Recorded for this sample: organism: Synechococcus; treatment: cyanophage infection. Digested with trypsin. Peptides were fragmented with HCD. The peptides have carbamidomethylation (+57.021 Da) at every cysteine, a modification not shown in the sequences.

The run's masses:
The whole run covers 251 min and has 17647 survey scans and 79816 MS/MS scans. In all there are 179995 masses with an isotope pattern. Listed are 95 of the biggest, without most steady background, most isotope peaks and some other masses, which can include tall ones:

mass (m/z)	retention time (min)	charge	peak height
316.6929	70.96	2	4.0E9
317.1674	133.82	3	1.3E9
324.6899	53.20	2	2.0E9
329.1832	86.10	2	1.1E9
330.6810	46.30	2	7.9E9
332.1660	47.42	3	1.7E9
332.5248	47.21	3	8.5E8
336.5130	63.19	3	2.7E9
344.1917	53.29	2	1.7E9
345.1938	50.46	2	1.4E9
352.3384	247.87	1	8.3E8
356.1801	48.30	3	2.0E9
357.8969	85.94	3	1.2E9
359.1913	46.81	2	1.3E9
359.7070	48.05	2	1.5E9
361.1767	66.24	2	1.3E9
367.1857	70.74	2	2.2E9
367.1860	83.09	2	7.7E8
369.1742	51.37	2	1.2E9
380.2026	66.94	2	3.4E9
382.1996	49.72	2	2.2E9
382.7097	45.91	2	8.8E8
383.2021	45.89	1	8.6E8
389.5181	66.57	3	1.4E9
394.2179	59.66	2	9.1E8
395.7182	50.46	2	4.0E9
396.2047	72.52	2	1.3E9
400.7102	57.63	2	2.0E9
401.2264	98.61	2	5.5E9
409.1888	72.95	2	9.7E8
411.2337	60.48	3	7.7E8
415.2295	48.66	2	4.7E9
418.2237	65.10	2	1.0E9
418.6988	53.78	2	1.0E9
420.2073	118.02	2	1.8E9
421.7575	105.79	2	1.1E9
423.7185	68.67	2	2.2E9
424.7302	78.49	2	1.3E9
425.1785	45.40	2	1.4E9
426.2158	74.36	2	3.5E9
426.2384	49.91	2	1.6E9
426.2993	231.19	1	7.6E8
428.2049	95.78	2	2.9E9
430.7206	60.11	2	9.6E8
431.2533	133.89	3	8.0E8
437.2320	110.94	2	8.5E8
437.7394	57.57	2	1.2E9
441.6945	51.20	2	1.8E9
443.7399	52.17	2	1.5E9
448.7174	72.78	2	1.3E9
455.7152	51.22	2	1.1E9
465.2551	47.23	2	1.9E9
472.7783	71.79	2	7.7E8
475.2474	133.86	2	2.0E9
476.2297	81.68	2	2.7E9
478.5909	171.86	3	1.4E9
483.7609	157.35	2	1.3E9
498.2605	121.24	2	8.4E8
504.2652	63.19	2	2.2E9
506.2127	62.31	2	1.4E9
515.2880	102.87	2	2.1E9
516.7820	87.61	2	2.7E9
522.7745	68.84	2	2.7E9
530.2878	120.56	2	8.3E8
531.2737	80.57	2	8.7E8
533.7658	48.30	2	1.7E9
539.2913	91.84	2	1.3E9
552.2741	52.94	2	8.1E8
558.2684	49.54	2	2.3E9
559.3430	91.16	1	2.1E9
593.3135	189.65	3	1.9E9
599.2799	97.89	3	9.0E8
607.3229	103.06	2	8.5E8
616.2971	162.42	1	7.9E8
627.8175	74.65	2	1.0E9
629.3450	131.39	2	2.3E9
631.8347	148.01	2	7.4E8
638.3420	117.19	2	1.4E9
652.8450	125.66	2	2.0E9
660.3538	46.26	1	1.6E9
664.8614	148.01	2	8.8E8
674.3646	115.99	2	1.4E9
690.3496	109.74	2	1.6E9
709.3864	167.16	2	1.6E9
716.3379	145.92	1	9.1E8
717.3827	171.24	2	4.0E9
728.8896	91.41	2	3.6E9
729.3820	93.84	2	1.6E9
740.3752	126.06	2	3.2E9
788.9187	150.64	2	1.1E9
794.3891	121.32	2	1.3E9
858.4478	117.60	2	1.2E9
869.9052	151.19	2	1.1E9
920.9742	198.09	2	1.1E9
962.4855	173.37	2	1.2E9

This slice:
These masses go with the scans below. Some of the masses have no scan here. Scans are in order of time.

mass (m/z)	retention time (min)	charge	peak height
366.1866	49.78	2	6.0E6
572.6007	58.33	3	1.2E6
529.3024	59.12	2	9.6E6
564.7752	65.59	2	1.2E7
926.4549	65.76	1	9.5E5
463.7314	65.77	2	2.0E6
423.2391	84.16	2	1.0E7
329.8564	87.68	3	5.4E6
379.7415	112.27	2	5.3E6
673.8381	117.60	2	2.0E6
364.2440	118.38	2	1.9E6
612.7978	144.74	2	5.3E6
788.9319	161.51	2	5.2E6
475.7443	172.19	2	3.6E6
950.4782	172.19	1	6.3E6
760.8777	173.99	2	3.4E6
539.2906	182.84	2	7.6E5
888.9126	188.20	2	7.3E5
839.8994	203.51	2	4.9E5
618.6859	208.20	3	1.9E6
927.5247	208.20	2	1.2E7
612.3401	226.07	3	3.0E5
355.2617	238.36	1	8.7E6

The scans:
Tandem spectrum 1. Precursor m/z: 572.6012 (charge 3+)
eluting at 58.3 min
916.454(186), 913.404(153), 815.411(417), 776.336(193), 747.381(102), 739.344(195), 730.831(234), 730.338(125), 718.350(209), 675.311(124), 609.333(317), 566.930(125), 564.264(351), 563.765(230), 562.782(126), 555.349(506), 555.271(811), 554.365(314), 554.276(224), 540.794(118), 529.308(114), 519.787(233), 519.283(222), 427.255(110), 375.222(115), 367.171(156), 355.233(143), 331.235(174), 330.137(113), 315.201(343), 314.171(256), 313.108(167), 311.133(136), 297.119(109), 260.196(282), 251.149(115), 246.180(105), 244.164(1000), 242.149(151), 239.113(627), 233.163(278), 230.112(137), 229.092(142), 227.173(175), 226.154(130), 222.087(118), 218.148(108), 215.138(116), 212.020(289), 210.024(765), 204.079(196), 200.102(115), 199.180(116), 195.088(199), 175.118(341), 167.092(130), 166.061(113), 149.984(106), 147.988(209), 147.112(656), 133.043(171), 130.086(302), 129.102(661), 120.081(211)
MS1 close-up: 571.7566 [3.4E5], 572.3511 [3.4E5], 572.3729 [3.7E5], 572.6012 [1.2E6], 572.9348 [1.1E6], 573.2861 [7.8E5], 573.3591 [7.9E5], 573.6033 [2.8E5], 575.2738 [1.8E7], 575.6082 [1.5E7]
Top hit: THQAACDSVHPDLHK, 0.90
Peak labels: y(1)+ (147.112) | y(5)+ (609.333) | y(12)++ (675.311) | y(13)++ (739.344) | b(2)+ (239.113) | b(3)+ (367.171) | y(1)-H2O+ (129.102) | y(1)-NH3+ (130.086) | y(13)-H2O++ (730.338) | y(13)-NH3++ (730.831) | b(14)-H2O++ (776.336) | p-NH3+++ (566.930) | imm C(cam) (133.043)

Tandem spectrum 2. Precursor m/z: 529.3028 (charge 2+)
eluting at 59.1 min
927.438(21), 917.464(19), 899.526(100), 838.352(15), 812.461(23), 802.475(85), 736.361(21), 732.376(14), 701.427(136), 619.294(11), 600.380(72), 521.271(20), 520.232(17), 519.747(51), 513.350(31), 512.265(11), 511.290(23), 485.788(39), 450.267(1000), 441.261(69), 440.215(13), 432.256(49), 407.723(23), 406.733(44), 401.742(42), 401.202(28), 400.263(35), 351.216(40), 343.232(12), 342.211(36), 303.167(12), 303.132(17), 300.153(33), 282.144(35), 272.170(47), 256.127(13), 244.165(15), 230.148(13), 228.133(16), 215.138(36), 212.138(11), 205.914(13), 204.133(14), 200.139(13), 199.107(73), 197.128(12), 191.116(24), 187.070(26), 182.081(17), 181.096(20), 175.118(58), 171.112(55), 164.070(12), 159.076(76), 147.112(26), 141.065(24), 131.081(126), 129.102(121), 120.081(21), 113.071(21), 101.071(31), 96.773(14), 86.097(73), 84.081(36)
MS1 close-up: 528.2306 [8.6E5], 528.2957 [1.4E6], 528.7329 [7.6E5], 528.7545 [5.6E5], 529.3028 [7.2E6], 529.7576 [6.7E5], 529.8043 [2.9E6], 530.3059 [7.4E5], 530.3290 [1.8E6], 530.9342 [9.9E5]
Top hit: SAPTTSLKPR, 0.99
Peak labels: y(1)+ (175.118) | y(2)+ (272.170) | y(3)+ (400.263) | y(4)+ (513.350) | y(5)+ (600.380) | y(6)+ (701.427) | y(6)++ (351.216) | y(7)+ (802.475) | y(7)++ (401.742) | y(8)+ (899.526) | y(8)++ (450.267) | y(9)++ (485.788) | b(2)+ (159.076) | b(3)+ (256.127) | y(6)-H2O++ (342.211) | y(8)-H2O++ (441.261) | b(2)-H2O+ (141.065) | b(5)-H2O+ (440.215) | a(2)+ (131.081) | a(3)+ (228.133) | PT-CO internal (171.112) | PT-H2O internal (181.096) | PT internal (199.107) | PTT-H2O internal (282.144) | PTT internal (300.153) | imm K-NH3 (84.081) | imm L/I (86.097)

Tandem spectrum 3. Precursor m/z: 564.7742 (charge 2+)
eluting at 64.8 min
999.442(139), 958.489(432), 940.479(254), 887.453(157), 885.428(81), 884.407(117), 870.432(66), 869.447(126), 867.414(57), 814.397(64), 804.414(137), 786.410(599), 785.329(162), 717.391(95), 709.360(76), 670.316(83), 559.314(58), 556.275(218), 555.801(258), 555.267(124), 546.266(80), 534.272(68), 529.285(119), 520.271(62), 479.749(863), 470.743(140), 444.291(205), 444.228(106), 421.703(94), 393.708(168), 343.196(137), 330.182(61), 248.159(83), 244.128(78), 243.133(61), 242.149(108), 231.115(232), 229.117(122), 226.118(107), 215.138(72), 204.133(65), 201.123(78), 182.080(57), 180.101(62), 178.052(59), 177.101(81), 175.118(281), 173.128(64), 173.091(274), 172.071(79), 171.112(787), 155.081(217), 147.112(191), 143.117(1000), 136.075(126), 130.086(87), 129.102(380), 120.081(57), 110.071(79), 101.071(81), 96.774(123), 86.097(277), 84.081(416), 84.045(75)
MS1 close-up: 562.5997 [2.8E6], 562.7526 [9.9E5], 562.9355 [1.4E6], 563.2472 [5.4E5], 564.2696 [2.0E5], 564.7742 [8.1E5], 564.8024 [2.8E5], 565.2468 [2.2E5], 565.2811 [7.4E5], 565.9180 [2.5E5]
Top hit: no peptide assigned

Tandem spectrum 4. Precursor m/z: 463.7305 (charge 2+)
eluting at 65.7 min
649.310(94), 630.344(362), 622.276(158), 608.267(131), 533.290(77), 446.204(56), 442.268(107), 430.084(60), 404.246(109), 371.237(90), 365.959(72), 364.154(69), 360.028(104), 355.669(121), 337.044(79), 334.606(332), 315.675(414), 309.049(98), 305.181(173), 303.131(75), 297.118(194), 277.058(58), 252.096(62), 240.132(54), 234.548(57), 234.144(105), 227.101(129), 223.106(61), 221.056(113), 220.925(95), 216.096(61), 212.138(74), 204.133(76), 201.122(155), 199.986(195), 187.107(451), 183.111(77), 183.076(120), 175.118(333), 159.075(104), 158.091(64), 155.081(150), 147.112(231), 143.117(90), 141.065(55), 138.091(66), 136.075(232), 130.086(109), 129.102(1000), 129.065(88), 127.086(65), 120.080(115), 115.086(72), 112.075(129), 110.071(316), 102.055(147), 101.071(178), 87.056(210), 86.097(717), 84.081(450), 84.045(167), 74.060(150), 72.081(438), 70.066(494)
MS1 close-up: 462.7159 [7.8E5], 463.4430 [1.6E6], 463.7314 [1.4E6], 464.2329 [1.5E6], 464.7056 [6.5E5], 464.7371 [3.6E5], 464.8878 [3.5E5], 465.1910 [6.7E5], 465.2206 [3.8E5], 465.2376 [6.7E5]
Top hit: [Gln->pyro-Glu]-QANPEVASK, 0.99
Peak labels: y(1)+ (147.112) | y(2)+ (234.144) | y(3)+ (305.181) | y(4)+ (404.246) | y(5)+ (533.290) | y(6)+ (630.344) | y(6)++ (315.675) | b(2)+ (183.076) | b(3)+ (297.118) | b(6)+ (622.276) | y(1)-H2O+ (129.102) | y(1)-NH3+ (130.086) | a(1)+ (84.045) | a(2)+ (155.081) | imm P (70.066) | imm V (72.081) | imm K-NH3 (84.081) | imm N (87.056) | imm Q (101.071) | imm E (102.055)

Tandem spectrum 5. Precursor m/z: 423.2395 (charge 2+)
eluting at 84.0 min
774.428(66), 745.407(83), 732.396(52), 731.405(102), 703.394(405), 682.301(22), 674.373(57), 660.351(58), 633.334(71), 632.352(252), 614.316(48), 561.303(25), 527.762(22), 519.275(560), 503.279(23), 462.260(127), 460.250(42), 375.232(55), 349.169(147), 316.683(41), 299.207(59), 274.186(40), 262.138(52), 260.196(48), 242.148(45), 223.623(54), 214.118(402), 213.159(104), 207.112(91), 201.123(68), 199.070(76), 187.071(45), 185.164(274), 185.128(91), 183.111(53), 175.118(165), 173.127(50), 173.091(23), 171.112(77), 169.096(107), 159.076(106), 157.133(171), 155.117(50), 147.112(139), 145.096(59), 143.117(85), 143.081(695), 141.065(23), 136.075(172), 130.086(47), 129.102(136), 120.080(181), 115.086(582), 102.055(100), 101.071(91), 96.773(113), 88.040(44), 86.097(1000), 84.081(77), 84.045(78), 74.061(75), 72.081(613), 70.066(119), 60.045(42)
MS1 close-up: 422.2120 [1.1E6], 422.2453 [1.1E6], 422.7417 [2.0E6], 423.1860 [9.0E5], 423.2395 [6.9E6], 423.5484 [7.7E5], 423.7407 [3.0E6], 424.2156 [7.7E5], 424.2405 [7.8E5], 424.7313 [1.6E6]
Top hit: AAALGLSDK, 0.99
Peak labels: y(1)+ (147.112) | y(2)+ (262.138) | y(3)+ (349.169) | y(5)+ (519.275) | y(6)+ (632.352) | y(6)++ (316.683) | y(7)+ (703.394) | y(8)+ (774.428) | b(2)+ (143.081) | b(3)+ (214.118) | y(1)-H2O+ (129.102) | y(1)-NH3+ (130.086) | a(2)+ (115.086) | LG-CO internal (143.117) | AL-CO internal (157.133) | LG internal (171.112) | LS-CO internal (173.127) | LS-H2O internal (183.111) | AL internal (185.128) | LS internal (201.123) | ALG internal (242.148) | imm S (60.045) | imm K-NH3 (84.081) | imm L/I (86.097) | imm D (88.040)

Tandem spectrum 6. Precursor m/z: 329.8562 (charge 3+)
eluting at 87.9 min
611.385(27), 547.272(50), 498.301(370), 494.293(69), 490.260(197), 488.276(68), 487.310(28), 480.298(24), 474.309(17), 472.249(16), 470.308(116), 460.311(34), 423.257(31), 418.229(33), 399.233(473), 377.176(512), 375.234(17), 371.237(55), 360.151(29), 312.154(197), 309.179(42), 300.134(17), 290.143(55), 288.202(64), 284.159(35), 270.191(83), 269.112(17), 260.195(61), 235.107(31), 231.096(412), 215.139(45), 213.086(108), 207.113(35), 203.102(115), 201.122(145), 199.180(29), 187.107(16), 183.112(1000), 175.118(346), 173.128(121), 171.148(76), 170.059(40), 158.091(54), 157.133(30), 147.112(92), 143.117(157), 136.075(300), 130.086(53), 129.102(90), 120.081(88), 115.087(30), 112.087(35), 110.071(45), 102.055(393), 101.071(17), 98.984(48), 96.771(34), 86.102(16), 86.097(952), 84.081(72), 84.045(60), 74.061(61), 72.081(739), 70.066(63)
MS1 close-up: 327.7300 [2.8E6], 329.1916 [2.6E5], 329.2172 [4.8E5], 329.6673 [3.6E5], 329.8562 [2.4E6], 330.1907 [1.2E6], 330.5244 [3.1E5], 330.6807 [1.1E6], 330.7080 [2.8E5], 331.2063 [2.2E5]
Top hit: RLEVLSDR, 0.99
Peak labels: y(1)+ (175.118) | y(2)+ (290.143) | y(3)+ (377.176) | y(4)+ (490.260) | b(2)+ (270.191) | b(3)+ (399.233) | b(4)+ (498.301) | b(5)+ (611.385) | y(1)-NH3+ (158.091) | y(3)-NH3+ (360.151) | y(4)-H2O+ (472.249) | a(3)+ (371.237) | a(4)+ (470.308) | LS-CO internal (173.128) | LS-H2O internal (183.112) | LS internal (201.122) | imm V (72.081) | imm E-H2O (84.045) | imm L/I (86.097) | imm E (102.055) | imm R-NH3 (112.087)

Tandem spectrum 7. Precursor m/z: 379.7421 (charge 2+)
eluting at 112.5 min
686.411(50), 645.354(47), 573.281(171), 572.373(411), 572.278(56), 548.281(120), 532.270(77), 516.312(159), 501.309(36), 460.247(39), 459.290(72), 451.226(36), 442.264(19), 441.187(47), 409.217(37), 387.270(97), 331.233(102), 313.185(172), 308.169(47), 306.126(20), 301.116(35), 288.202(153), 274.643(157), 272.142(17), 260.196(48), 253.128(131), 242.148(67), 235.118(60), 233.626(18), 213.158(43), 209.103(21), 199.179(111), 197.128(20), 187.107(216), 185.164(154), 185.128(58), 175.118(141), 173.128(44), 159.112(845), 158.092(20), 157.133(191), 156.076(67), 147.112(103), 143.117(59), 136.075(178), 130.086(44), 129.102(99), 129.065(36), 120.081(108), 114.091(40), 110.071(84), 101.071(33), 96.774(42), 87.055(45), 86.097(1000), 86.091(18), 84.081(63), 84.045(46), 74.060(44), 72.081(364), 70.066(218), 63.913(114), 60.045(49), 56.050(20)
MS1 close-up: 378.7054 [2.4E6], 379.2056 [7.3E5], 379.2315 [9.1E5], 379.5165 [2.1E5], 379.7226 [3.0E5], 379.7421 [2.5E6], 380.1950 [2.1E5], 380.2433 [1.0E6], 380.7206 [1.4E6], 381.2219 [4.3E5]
Top hit: SVLQALK, 0.98
Peak labels: y(1)+ (147.112) | y(2)+ (260.196) | y(3)+ (331.233) | y(4)+ (459.290) | y(5)+ (572.373) | b(2)+ (187.107) | y(1)-H2O+ (129.102) | y(1)-NH3+ (130.086) | y(4)-NH3+ (442.264) | a(1)+ (60.045) | a(2)+ (159.112) | AL-CO internal (157.133) | AL internal (185.128) | VL-CO internal (185.164) | VL internal (213.158) | LQ internal (242.148) | LQA internal (313.185) | imm V (72.081) | imm Q-NH3 (84.045) | imm K-NH3 (84.081) | imm L/I (86.097) | imm Q (101.071)

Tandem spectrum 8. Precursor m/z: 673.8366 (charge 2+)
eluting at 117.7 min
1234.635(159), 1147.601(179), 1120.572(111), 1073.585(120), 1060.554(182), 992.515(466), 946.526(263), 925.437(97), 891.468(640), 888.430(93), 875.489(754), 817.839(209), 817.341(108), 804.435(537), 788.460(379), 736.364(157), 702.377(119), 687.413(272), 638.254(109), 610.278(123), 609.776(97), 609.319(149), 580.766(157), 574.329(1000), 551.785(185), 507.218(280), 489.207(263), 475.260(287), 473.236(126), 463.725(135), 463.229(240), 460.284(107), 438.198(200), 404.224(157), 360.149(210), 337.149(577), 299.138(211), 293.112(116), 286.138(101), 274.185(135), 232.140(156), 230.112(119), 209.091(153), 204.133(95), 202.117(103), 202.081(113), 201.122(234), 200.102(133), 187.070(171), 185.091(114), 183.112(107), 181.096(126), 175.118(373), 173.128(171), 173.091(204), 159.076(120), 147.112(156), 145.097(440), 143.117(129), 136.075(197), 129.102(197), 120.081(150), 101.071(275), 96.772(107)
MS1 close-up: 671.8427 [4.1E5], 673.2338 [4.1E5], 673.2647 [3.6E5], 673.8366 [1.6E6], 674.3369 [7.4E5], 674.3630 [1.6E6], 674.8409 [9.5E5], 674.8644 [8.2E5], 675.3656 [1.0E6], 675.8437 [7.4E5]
Top hit: EPQTSMVNSVVR, 0.99
Peak labels: y(1)+ (175.118) | y(2)+ (274.185) | y(4)+ (460.284) | y(5)+ (574.329) | y(7)+ (804.435) | y(8)+ (891.468) | y(9)+ (992.515) | y(10)+ (1120.572) | y(11)++ (609.319) | y(10)-H2O++ (551.785) | b(2)-H2O+ (209.091) | b(3)-H2O+ (337.149) | b(4)-H2O+ (438.198) | imm Q (101.071)
Likely interfering peptide: ISSNASTIVASAAR [z=2] - b(2)+ (201.122) | y(4)+ (404.224) | b(5)+ (473.236) | y(5)+ (475.260) | y(7)+ (687.413) | y(8)+ (788.460) | y(9)+ (875.489) | y(10)+ (946.526) | y(12)+ (1147.601) | y(13)+ (1234.635)

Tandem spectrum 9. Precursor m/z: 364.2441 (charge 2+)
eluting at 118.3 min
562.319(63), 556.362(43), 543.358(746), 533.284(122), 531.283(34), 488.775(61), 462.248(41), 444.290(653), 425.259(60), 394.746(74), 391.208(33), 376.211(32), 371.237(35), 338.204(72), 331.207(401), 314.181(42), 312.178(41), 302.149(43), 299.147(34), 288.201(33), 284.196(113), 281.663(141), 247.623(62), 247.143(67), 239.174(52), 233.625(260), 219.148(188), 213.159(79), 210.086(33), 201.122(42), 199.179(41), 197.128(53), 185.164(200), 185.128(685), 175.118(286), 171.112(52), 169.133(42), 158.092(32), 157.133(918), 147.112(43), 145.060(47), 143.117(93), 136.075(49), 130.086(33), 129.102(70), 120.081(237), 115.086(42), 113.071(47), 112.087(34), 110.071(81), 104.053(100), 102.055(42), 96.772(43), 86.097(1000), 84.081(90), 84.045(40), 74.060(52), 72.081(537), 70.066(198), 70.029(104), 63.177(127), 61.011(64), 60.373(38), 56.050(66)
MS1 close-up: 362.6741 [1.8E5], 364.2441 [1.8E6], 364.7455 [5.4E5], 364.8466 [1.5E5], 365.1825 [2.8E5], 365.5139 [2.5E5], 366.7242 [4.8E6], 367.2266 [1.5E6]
Top hit: ALVLGVR, 0.95
Peak labels: y(1)+ (175.118) | y(3)+ (331.207) | y(4)+ (444.290) | y(5)+ (543.358) | b(2)+ (185.128) | b(3)+ (284.196) | y(1)-NH3+ (158.092) | y(3)-NH3+ (314.181) | a(2)+ (157.133) | LG-CO internal (143.117) | LG internal (171.112) | LV-CO internal (185.164) | LV internal (213.159) | imm V (72.081) | imm L/I (86.097) | imm R-NH3 (112.087)

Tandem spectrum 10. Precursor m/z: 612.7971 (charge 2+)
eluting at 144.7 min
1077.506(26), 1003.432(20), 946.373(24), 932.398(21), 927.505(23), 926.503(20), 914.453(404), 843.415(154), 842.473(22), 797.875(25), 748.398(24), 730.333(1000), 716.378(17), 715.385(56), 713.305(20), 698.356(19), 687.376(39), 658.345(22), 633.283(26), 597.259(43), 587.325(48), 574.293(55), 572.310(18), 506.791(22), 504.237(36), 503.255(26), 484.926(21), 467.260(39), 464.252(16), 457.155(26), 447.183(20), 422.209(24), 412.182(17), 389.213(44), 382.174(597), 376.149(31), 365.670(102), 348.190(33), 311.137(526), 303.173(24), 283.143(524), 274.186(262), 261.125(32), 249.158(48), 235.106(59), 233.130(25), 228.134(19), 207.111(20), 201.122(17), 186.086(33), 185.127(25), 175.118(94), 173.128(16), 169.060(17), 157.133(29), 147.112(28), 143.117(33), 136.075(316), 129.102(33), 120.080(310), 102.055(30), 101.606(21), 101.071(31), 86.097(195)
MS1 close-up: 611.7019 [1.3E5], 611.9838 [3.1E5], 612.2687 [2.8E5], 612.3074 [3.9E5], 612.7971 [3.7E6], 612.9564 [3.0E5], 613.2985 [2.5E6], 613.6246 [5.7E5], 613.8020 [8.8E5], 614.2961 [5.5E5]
Top hit: FYALPEDDVR, 0.99
Peak labels: y(1)+ (175.118) | y(2)+ (274.186) | y(3)+ (389.213) | y(4)+ (504.237) | y(5)+ (633.283) | y(6)+ (730.333) | y(6)++ (365.670) | y(7)+ (843.415) | y(7)++ (422.209) | y(8)+ (914.453) | y(9)+ (1077.506) | b(2)+ (311.137) | b(3)+ (382.174) | y(6)-NH3+ (713.305) | a(2)+ (283.143) | AL-CO internal (157.133) | AL internal (185.127) | YA-CO internal (207.111) | YA internal (235.106) | YAL internal (348.190) | PEDD internal (457.155) | imm L/I (86.097) | imm E (102.055) | imm F (120.080) | imm Y (136.075)

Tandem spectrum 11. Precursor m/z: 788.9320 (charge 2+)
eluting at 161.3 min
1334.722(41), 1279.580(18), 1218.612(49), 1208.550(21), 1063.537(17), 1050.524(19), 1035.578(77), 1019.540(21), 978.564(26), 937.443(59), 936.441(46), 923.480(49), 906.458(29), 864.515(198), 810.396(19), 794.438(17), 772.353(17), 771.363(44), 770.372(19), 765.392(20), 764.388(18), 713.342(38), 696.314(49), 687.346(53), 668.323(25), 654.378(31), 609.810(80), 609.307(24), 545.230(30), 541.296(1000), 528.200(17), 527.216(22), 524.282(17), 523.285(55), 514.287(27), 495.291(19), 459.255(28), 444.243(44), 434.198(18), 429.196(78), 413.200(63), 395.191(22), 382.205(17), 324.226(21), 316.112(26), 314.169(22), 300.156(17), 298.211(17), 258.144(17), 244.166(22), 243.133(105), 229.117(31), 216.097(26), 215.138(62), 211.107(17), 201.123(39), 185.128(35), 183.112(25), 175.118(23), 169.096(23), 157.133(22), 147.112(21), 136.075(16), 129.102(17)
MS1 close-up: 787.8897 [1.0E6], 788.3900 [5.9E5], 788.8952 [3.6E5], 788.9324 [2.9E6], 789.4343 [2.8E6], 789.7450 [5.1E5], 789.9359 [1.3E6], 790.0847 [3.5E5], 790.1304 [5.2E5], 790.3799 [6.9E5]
Top hit: unassigned

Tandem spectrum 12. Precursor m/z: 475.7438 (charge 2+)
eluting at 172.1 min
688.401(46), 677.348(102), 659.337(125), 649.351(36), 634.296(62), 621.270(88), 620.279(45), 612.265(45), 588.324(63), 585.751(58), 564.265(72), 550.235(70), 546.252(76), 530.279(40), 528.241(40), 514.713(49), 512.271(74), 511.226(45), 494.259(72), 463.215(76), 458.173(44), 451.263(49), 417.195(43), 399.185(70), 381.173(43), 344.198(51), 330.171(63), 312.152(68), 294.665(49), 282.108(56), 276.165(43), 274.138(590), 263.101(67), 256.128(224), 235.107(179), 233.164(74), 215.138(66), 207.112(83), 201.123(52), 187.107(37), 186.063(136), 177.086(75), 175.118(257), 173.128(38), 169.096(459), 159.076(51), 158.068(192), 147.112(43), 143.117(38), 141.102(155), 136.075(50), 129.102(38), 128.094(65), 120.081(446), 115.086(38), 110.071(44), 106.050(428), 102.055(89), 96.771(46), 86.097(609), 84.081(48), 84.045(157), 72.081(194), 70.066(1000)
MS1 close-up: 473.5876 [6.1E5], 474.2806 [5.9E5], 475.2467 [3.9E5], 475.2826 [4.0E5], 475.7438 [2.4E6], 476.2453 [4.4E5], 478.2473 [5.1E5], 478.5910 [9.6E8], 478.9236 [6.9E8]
Top hit: FSLDTLPAS, 0.99
Peak labels: y(1)+ (106.050) | y(2)+ (177.086) | y(3)+ (274.138) | b(2)+ (235.107) | b(4)+ (463.215) | b(5)+ (564.265) | b(6)+ (677.348) | y(2)-H2O+ (159.076) | y(3)-H2O+ (256.128) | b(5)-H2O+ (546.252) | b(6)-H2O+ (659.337) | a(2)+ (207.112) | a(6)+ (649.351) | PA-CO internal (141.102) | PA internal (169.096) | SL-CO internal (173.128) | SL internal (201.123) | TL internal (215.138) | SLDT internal (417.195) | imm P (70.066) | imm L/I (86.097) | imm F (120.081)

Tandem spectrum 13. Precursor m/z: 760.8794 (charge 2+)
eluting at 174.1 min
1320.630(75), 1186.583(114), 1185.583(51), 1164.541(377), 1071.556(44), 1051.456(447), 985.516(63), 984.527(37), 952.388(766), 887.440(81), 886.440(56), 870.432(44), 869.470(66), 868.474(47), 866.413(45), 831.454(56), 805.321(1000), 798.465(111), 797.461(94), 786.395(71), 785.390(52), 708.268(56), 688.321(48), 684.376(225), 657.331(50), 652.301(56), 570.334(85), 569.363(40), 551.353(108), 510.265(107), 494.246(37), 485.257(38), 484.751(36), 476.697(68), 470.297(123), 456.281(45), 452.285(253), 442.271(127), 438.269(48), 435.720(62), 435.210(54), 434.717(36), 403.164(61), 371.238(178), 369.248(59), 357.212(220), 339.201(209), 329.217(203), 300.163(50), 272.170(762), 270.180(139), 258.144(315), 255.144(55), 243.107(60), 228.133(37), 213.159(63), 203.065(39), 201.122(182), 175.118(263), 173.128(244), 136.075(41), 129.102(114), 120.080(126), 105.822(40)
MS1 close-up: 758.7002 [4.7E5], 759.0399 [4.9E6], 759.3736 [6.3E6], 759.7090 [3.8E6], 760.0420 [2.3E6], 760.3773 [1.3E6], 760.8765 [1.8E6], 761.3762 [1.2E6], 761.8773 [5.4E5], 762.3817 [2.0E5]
Top hit: SIGVLVFPGSNCDR, 0.99
Peak labels: y(1)+ (175.118) | y(6)+ (708.268) | y(7)+ (805.321) | y(7)++ (403.164) | y(8)+ (952.388) | y(8)++ (476.697) | y(9)+ (1051.456) | y(10)+ (1164.541) | y(12)+ (1320.630) | b(2)+ (201.122) | b(3)+ (258.144) | b(4)+ (357.212) | b(5)+ (470.297) | b(6)+ (569.363) | y(12)-NH3++ (652.301) | b(4)-H2O+ (339.201) | b(5)-H2O+ (452.285) | b(6)-H2O+ (551.353) | a(2)+ (173.128) | a(4)+ (329.217) | VL internal (213.159) | IGV internal (270.180) | GVLV internal (369.248) | imm F (120.080)

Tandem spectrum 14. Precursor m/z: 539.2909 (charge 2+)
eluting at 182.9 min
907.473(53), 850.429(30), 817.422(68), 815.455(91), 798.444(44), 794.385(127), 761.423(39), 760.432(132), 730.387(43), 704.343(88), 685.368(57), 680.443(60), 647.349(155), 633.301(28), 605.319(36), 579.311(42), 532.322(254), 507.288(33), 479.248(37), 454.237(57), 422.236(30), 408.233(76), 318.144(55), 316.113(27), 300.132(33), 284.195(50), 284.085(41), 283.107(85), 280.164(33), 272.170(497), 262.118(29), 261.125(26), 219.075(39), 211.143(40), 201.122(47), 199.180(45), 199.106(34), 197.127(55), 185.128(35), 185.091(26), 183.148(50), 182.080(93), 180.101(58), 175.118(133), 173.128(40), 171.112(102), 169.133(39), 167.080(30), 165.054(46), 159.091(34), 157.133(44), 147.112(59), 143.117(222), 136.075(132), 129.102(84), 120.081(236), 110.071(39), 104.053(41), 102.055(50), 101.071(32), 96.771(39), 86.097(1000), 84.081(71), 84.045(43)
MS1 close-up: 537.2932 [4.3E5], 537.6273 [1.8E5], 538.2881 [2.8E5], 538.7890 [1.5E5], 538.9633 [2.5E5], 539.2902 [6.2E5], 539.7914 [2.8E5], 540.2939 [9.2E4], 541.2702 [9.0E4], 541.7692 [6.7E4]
Top hit: GLLM[Oxidation]DPLFR, 0.99
Peak labels: y(1)+ (175.118) | y(4)+ (532.322) | y(5)+ (647.349) | y(6)+ (794.385) | y(7)+ (907.473) | y(7)++ (454.237) | b(2)+ (171.112) | b(3)+ (284.195) | y(6)-CH4SO+ (730.387) | y(7)-CH4SO++ (422.236) | b(6)-CH4SO+ (579.311) | a(2)+ (143.117) | p-CH4SO++ (507.288) | PL-CO internal (183.148) | PL internal (211.143) | LM[Oxidation] internal (261.125) | imm L/I (86.097) | imm M (104.053) | imm F (120.081)

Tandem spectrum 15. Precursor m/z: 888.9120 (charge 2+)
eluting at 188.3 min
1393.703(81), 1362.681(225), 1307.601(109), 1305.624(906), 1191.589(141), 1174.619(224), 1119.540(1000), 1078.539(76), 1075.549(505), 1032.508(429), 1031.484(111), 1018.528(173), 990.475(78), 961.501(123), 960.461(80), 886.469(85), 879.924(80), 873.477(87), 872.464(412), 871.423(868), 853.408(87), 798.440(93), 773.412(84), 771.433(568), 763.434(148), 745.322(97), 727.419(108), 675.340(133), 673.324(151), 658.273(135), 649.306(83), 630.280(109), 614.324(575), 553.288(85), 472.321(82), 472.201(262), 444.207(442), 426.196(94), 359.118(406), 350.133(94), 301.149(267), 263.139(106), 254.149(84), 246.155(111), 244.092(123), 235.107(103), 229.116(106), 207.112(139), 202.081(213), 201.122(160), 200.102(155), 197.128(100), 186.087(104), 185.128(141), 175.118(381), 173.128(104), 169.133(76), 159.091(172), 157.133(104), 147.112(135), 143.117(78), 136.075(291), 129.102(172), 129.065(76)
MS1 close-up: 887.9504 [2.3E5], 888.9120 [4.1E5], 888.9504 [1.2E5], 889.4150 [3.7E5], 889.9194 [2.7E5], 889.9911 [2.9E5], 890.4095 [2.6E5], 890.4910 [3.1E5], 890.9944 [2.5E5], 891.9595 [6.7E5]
Top hit: AGDDIWSCTPSDLIAR, 0.99
Peak labels: y(1)+ (175.118) | y(2)+ (246.155) | y(4)+ (472.321) | y(7)+ (771.433) | y(9)+ (1032.508) | y(10)+ (1119.540) | y(11)+ (1305.624) | b(2)+ (129.065) | b(3)+ (244.092) | b(4)+ (359.118) | b(5)+ (472.201) | b(6)+ (658.273) | a(5)+ (444.207) | imm W (159.091)

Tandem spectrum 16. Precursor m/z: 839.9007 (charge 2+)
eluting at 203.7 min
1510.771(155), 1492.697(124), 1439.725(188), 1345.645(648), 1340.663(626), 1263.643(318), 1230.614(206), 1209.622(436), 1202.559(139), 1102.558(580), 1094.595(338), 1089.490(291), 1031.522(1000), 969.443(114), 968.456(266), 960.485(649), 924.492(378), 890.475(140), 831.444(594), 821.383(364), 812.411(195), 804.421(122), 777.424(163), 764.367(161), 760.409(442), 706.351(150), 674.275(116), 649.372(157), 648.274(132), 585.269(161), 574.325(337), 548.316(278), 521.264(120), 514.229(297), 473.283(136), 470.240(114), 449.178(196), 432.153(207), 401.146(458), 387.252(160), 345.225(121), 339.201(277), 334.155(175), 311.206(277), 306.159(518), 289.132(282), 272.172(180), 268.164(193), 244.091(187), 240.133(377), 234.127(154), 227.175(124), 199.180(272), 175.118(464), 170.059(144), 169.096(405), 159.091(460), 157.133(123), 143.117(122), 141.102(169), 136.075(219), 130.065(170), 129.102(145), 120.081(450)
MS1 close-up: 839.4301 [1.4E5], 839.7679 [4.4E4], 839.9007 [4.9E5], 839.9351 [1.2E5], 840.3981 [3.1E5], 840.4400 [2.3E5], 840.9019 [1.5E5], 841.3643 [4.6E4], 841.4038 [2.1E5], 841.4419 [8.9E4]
Top hit: WFDQAAEAWTQAVR, 0.99
Peak labels: y(1)+ (175.118) | y(3)+ (345.225) | y(4)+ (473.283) | y(5)+ (574.325) | y(6)+ (760.409) | y(7)+ (831.444) | y(8)+ (960.485) | y(9)+ (1031.522) | y(10)+ (1102.558) | y(11)+ (1230.614) | y(12)+ (1345.645) | y(13)+ (1492.697) | b(2)+ (334.155) | b(3)+ (449.178) | b(5)+ (648.274) | a(2)+ (306.159) | DQ internal (244.091) | imm F (120.081) | imm W (159.091)
Likely interfering peptide: APAVMDGLFQTPIYR [z=2] - b(2)+ (169.096) | b(3)+ (240.133) | b(4)+ (339.201) | b(5)+ (470.240) | y(4)+ (548.316) | b(6)+ (585.269) | y(6)+ (777.424) | y(7)+ (924.492) | y(9)+ (1094.595) | y(10)+ (1209.622) | y(11)+ (1340.663) | y(12)+ (1439.725) | y(13)+ (1510.771)

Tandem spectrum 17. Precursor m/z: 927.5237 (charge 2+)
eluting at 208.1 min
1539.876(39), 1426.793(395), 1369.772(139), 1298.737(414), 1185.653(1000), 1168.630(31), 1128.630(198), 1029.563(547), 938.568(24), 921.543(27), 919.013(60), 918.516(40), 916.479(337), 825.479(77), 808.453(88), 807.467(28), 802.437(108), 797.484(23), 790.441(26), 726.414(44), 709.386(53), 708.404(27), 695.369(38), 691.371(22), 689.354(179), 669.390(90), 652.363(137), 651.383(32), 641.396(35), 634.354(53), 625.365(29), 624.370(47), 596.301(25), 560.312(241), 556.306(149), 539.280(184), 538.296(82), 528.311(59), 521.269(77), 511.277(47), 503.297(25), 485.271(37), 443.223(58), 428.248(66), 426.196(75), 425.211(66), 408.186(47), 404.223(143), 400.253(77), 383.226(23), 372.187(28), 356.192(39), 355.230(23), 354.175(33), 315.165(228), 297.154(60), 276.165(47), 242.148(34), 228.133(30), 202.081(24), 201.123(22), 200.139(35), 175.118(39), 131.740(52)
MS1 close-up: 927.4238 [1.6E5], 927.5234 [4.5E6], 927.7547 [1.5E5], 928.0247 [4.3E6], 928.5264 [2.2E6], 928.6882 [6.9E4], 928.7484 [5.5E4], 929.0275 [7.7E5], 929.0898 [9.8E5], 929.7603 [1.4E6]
Top hit: LSNLGALGVLNLEGVQTR, 0.99
Peak labels: y(1)+ (175.118) | y(2)+ (276.165) | y(3)+ (404.223) | y(5)+ (560.312) | y(6)+ (689.354) | y(7)+ (802.437) | y(8)+ (916.479) | y(9)+ (1029.563) | y(10)+ (1128.630) | y(11)+ (1185.653) | y(12)+ (1298.737) | y(13)+ (1369.772) | y(14)+ (1426.793) | y(15)+ (1539.876) | b(2)+ (201.123) | b(3)+ (315.165) | b(4)+ (428.248) | b(5)+ (485.271) | b(6)+ (556.306) | b(7)+ (669.390) | b(8)+ (726.414) | b(9)+ (825.479) | b(10)+ (938.568) | y(11)-NH3+ (1168.630) | b(3)-H2O+ (297.154) | b(6)-H2O+ (538.296) | b(6)-NH3+ (539.280) | b(7)-H2O+ (651.383) | b(7)-NH3+ (652.363) | b(8)-H2O+ (708.404) | b(8)-NH3+ (709.386) | b(9)-H2O+ (807.467) | b(9)-NH3+ (808.453) | b(10)-NH3+ (921.543) | a(4)+ (400.253) | a(6)+ (528.311) | a(7)+ (641.396) | a(9)+ (797.484) | p-H2O++ (918.516) | p-NH3++ (919.013) | NL-CO internal (200.139) | SN internal (202.081) | NL internal (228.133) | LGA internal (242.148) | LGAL internal (355.230) | NLGA internal (356.192) | SNLG internal (372.187)

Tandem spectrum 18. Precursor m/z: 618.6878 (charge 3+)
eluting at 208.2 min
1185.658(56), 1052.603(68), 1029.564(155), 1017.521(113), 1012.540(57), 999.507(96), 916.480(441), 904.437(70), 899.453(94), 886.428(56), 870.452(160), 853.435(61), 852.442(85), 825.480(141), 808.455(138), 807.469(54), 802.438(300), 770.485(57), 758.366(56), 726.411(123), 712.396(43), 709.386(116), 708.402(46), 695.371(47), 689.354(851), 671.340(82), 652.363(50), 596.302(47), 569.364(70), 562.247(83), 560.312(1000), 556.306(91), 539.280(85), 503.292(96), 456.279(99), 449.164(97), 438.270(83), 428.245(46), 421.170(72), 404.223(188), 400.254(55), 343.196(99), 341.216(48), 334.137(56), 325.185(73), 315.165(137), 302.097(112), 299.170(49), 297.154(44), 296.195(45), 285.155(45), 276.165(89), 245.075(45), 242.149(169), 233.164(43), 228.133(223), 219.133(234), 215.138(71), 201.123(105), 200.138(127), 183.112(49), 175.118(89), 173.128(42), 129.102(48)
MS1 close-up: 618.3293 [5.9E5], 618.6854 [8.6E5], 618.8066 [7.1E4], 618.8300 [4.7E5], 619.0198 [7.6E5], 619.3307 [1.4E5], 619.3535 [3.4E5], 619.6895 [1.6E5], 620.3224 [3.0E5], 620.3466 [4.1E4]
The same neutral mass as scan 17, at another charge and at about the same time. Recurring here: scan 17's y(2)+, y(3)+, y(5)+, y(6)+, y(7)+, y(8)+, y(9)+ and y(11)+.
Top hit: LSNLGALGVLNLEGVQTR, 0.99
Peak labels: y(1)+ (175.118) | y(2)+ (276.165) | y(3)+ (404.223) | y(4)+ (503.292) | y(5)+ (560.312) | y(6)+ (689.354) | y(7)+ (802.438) | y(8)+ (916.480) | y(9)+ (1029.564) | y(11)+ (1185.658) | b(2)+ (201.123) | b(3)+ (315.165) | b(4)+ (428.245) | b(6)+ (556.306) | b(8)+ (726.411) | b(9)+ (825.480) | b(11)+ (1052.603) | y(6)-H2O+ (671.340) | y(8)-NH3+ (899.453) | y(9)-NH3+ (1012.540) | b(2)-H2O+ (183.112) | b(3)-H2O+ (297.154) | b(6)-NH3+ (539.280) | b(7)-NH3+ (652.363) | b(8)-H2O+ (708.402) | b(8)-NH3+ (709.386) | b(9)-H2O+ (807.469) | b(9)-NH3+ (808.455) | a(2)+ (173.128) | a(4)+ (400.254) | NL-CO internal (200.138) | NL internal (228.133) | LGA internal (242.149) | NLG internal (285.155) | GALG internal (299.170) | LNL internal (341.216)

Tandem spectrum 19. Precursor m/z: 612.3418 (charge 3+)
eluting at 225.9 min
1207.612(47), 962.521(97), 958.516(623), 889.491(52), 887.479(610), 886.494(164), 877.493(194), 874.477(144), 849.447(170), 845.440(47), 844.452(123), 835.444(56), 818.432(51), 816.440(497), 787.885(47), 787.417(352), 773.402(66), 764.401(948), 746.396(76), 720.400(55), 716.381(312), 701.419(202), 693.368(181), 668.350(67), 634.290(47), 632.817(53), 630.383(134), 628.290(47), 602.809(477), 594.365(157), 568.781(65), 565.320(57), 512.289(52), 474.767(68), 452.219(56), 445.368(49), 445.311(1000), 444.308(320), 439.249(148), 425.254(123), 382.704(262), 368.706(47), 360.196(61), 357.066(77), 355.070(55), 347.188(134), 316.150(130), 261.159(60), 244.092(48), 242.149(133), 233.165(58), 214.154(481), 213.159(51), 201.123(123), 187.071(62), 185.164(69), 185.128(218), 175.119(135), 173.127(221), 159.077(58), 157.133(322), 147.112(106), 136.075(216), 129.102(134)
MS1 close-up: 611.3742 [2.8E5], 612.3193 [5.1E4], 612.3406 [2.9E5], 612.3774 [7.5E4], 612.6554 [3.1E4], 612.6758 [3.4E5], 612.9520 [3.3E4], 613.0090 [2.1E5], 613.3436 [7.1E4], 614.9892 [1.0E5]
Top hit: LGHGSIQALAADAEQLLK, 0.90
Peak labels: y(1)+ (147.112) | y(5)+ (630.383) | y(6)+ (701.419) | y(7)+ (816.440) | y(8)+ (887.479) | y(9)+ (958.516) | b(5)+ (452.219) | b(6)+ (565.320) | b(7)+ (693.368) | b(7)++ (347.188) | b(8)+ (764.401) | b(8)++ (382.704) | b(9)+ (877.493) | b(9)++ (439.249) | b(10)++ (474.767) | y(1)-H2O+ (129.102) | b(8)-H2O+ (746.396)

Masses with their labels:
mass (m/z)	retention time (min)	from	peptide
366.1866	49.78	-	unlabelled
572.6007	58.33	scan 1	THQAACDSVHPDLHK
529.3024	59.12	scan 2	SAPTTSLKPR
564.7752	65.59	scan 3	unlabelled
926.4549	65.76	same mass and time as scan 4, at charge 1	[Gln->pyro-Glu]-QANPEVASK
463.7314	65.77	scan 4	[Gln->pyro-Glu]-QANPEVASK
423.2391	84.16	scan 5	AAALGLSDK
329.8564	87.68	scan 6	RLEVLSDR
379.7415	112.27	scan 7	SVLQALK
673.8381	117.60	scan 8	EPQTSMVNSVVR
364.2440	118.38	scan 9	ALVLGVR
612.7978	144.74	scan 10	FYALPEDDVR
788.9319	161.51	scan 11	unlabelled
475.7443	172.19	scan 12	FSLDTLPAS
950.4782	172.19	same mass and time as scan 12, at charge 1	FSLDTLPAS
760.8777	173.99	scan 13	SIGVLVFPGSNCDR
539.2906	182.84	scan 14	GLLM[Oxidation]DPLFR
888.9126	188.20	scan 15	AGDDIWSCTPSDLIAR
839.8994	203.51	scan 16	WFDQAAEAWTQAVR
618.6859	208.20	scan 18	LSNLGALGVLNLEGVQTR
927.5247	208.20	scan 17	LSNLGALGVLNLEGVQTR
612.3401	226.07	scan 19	LGHGSIQALAADAEQLLK
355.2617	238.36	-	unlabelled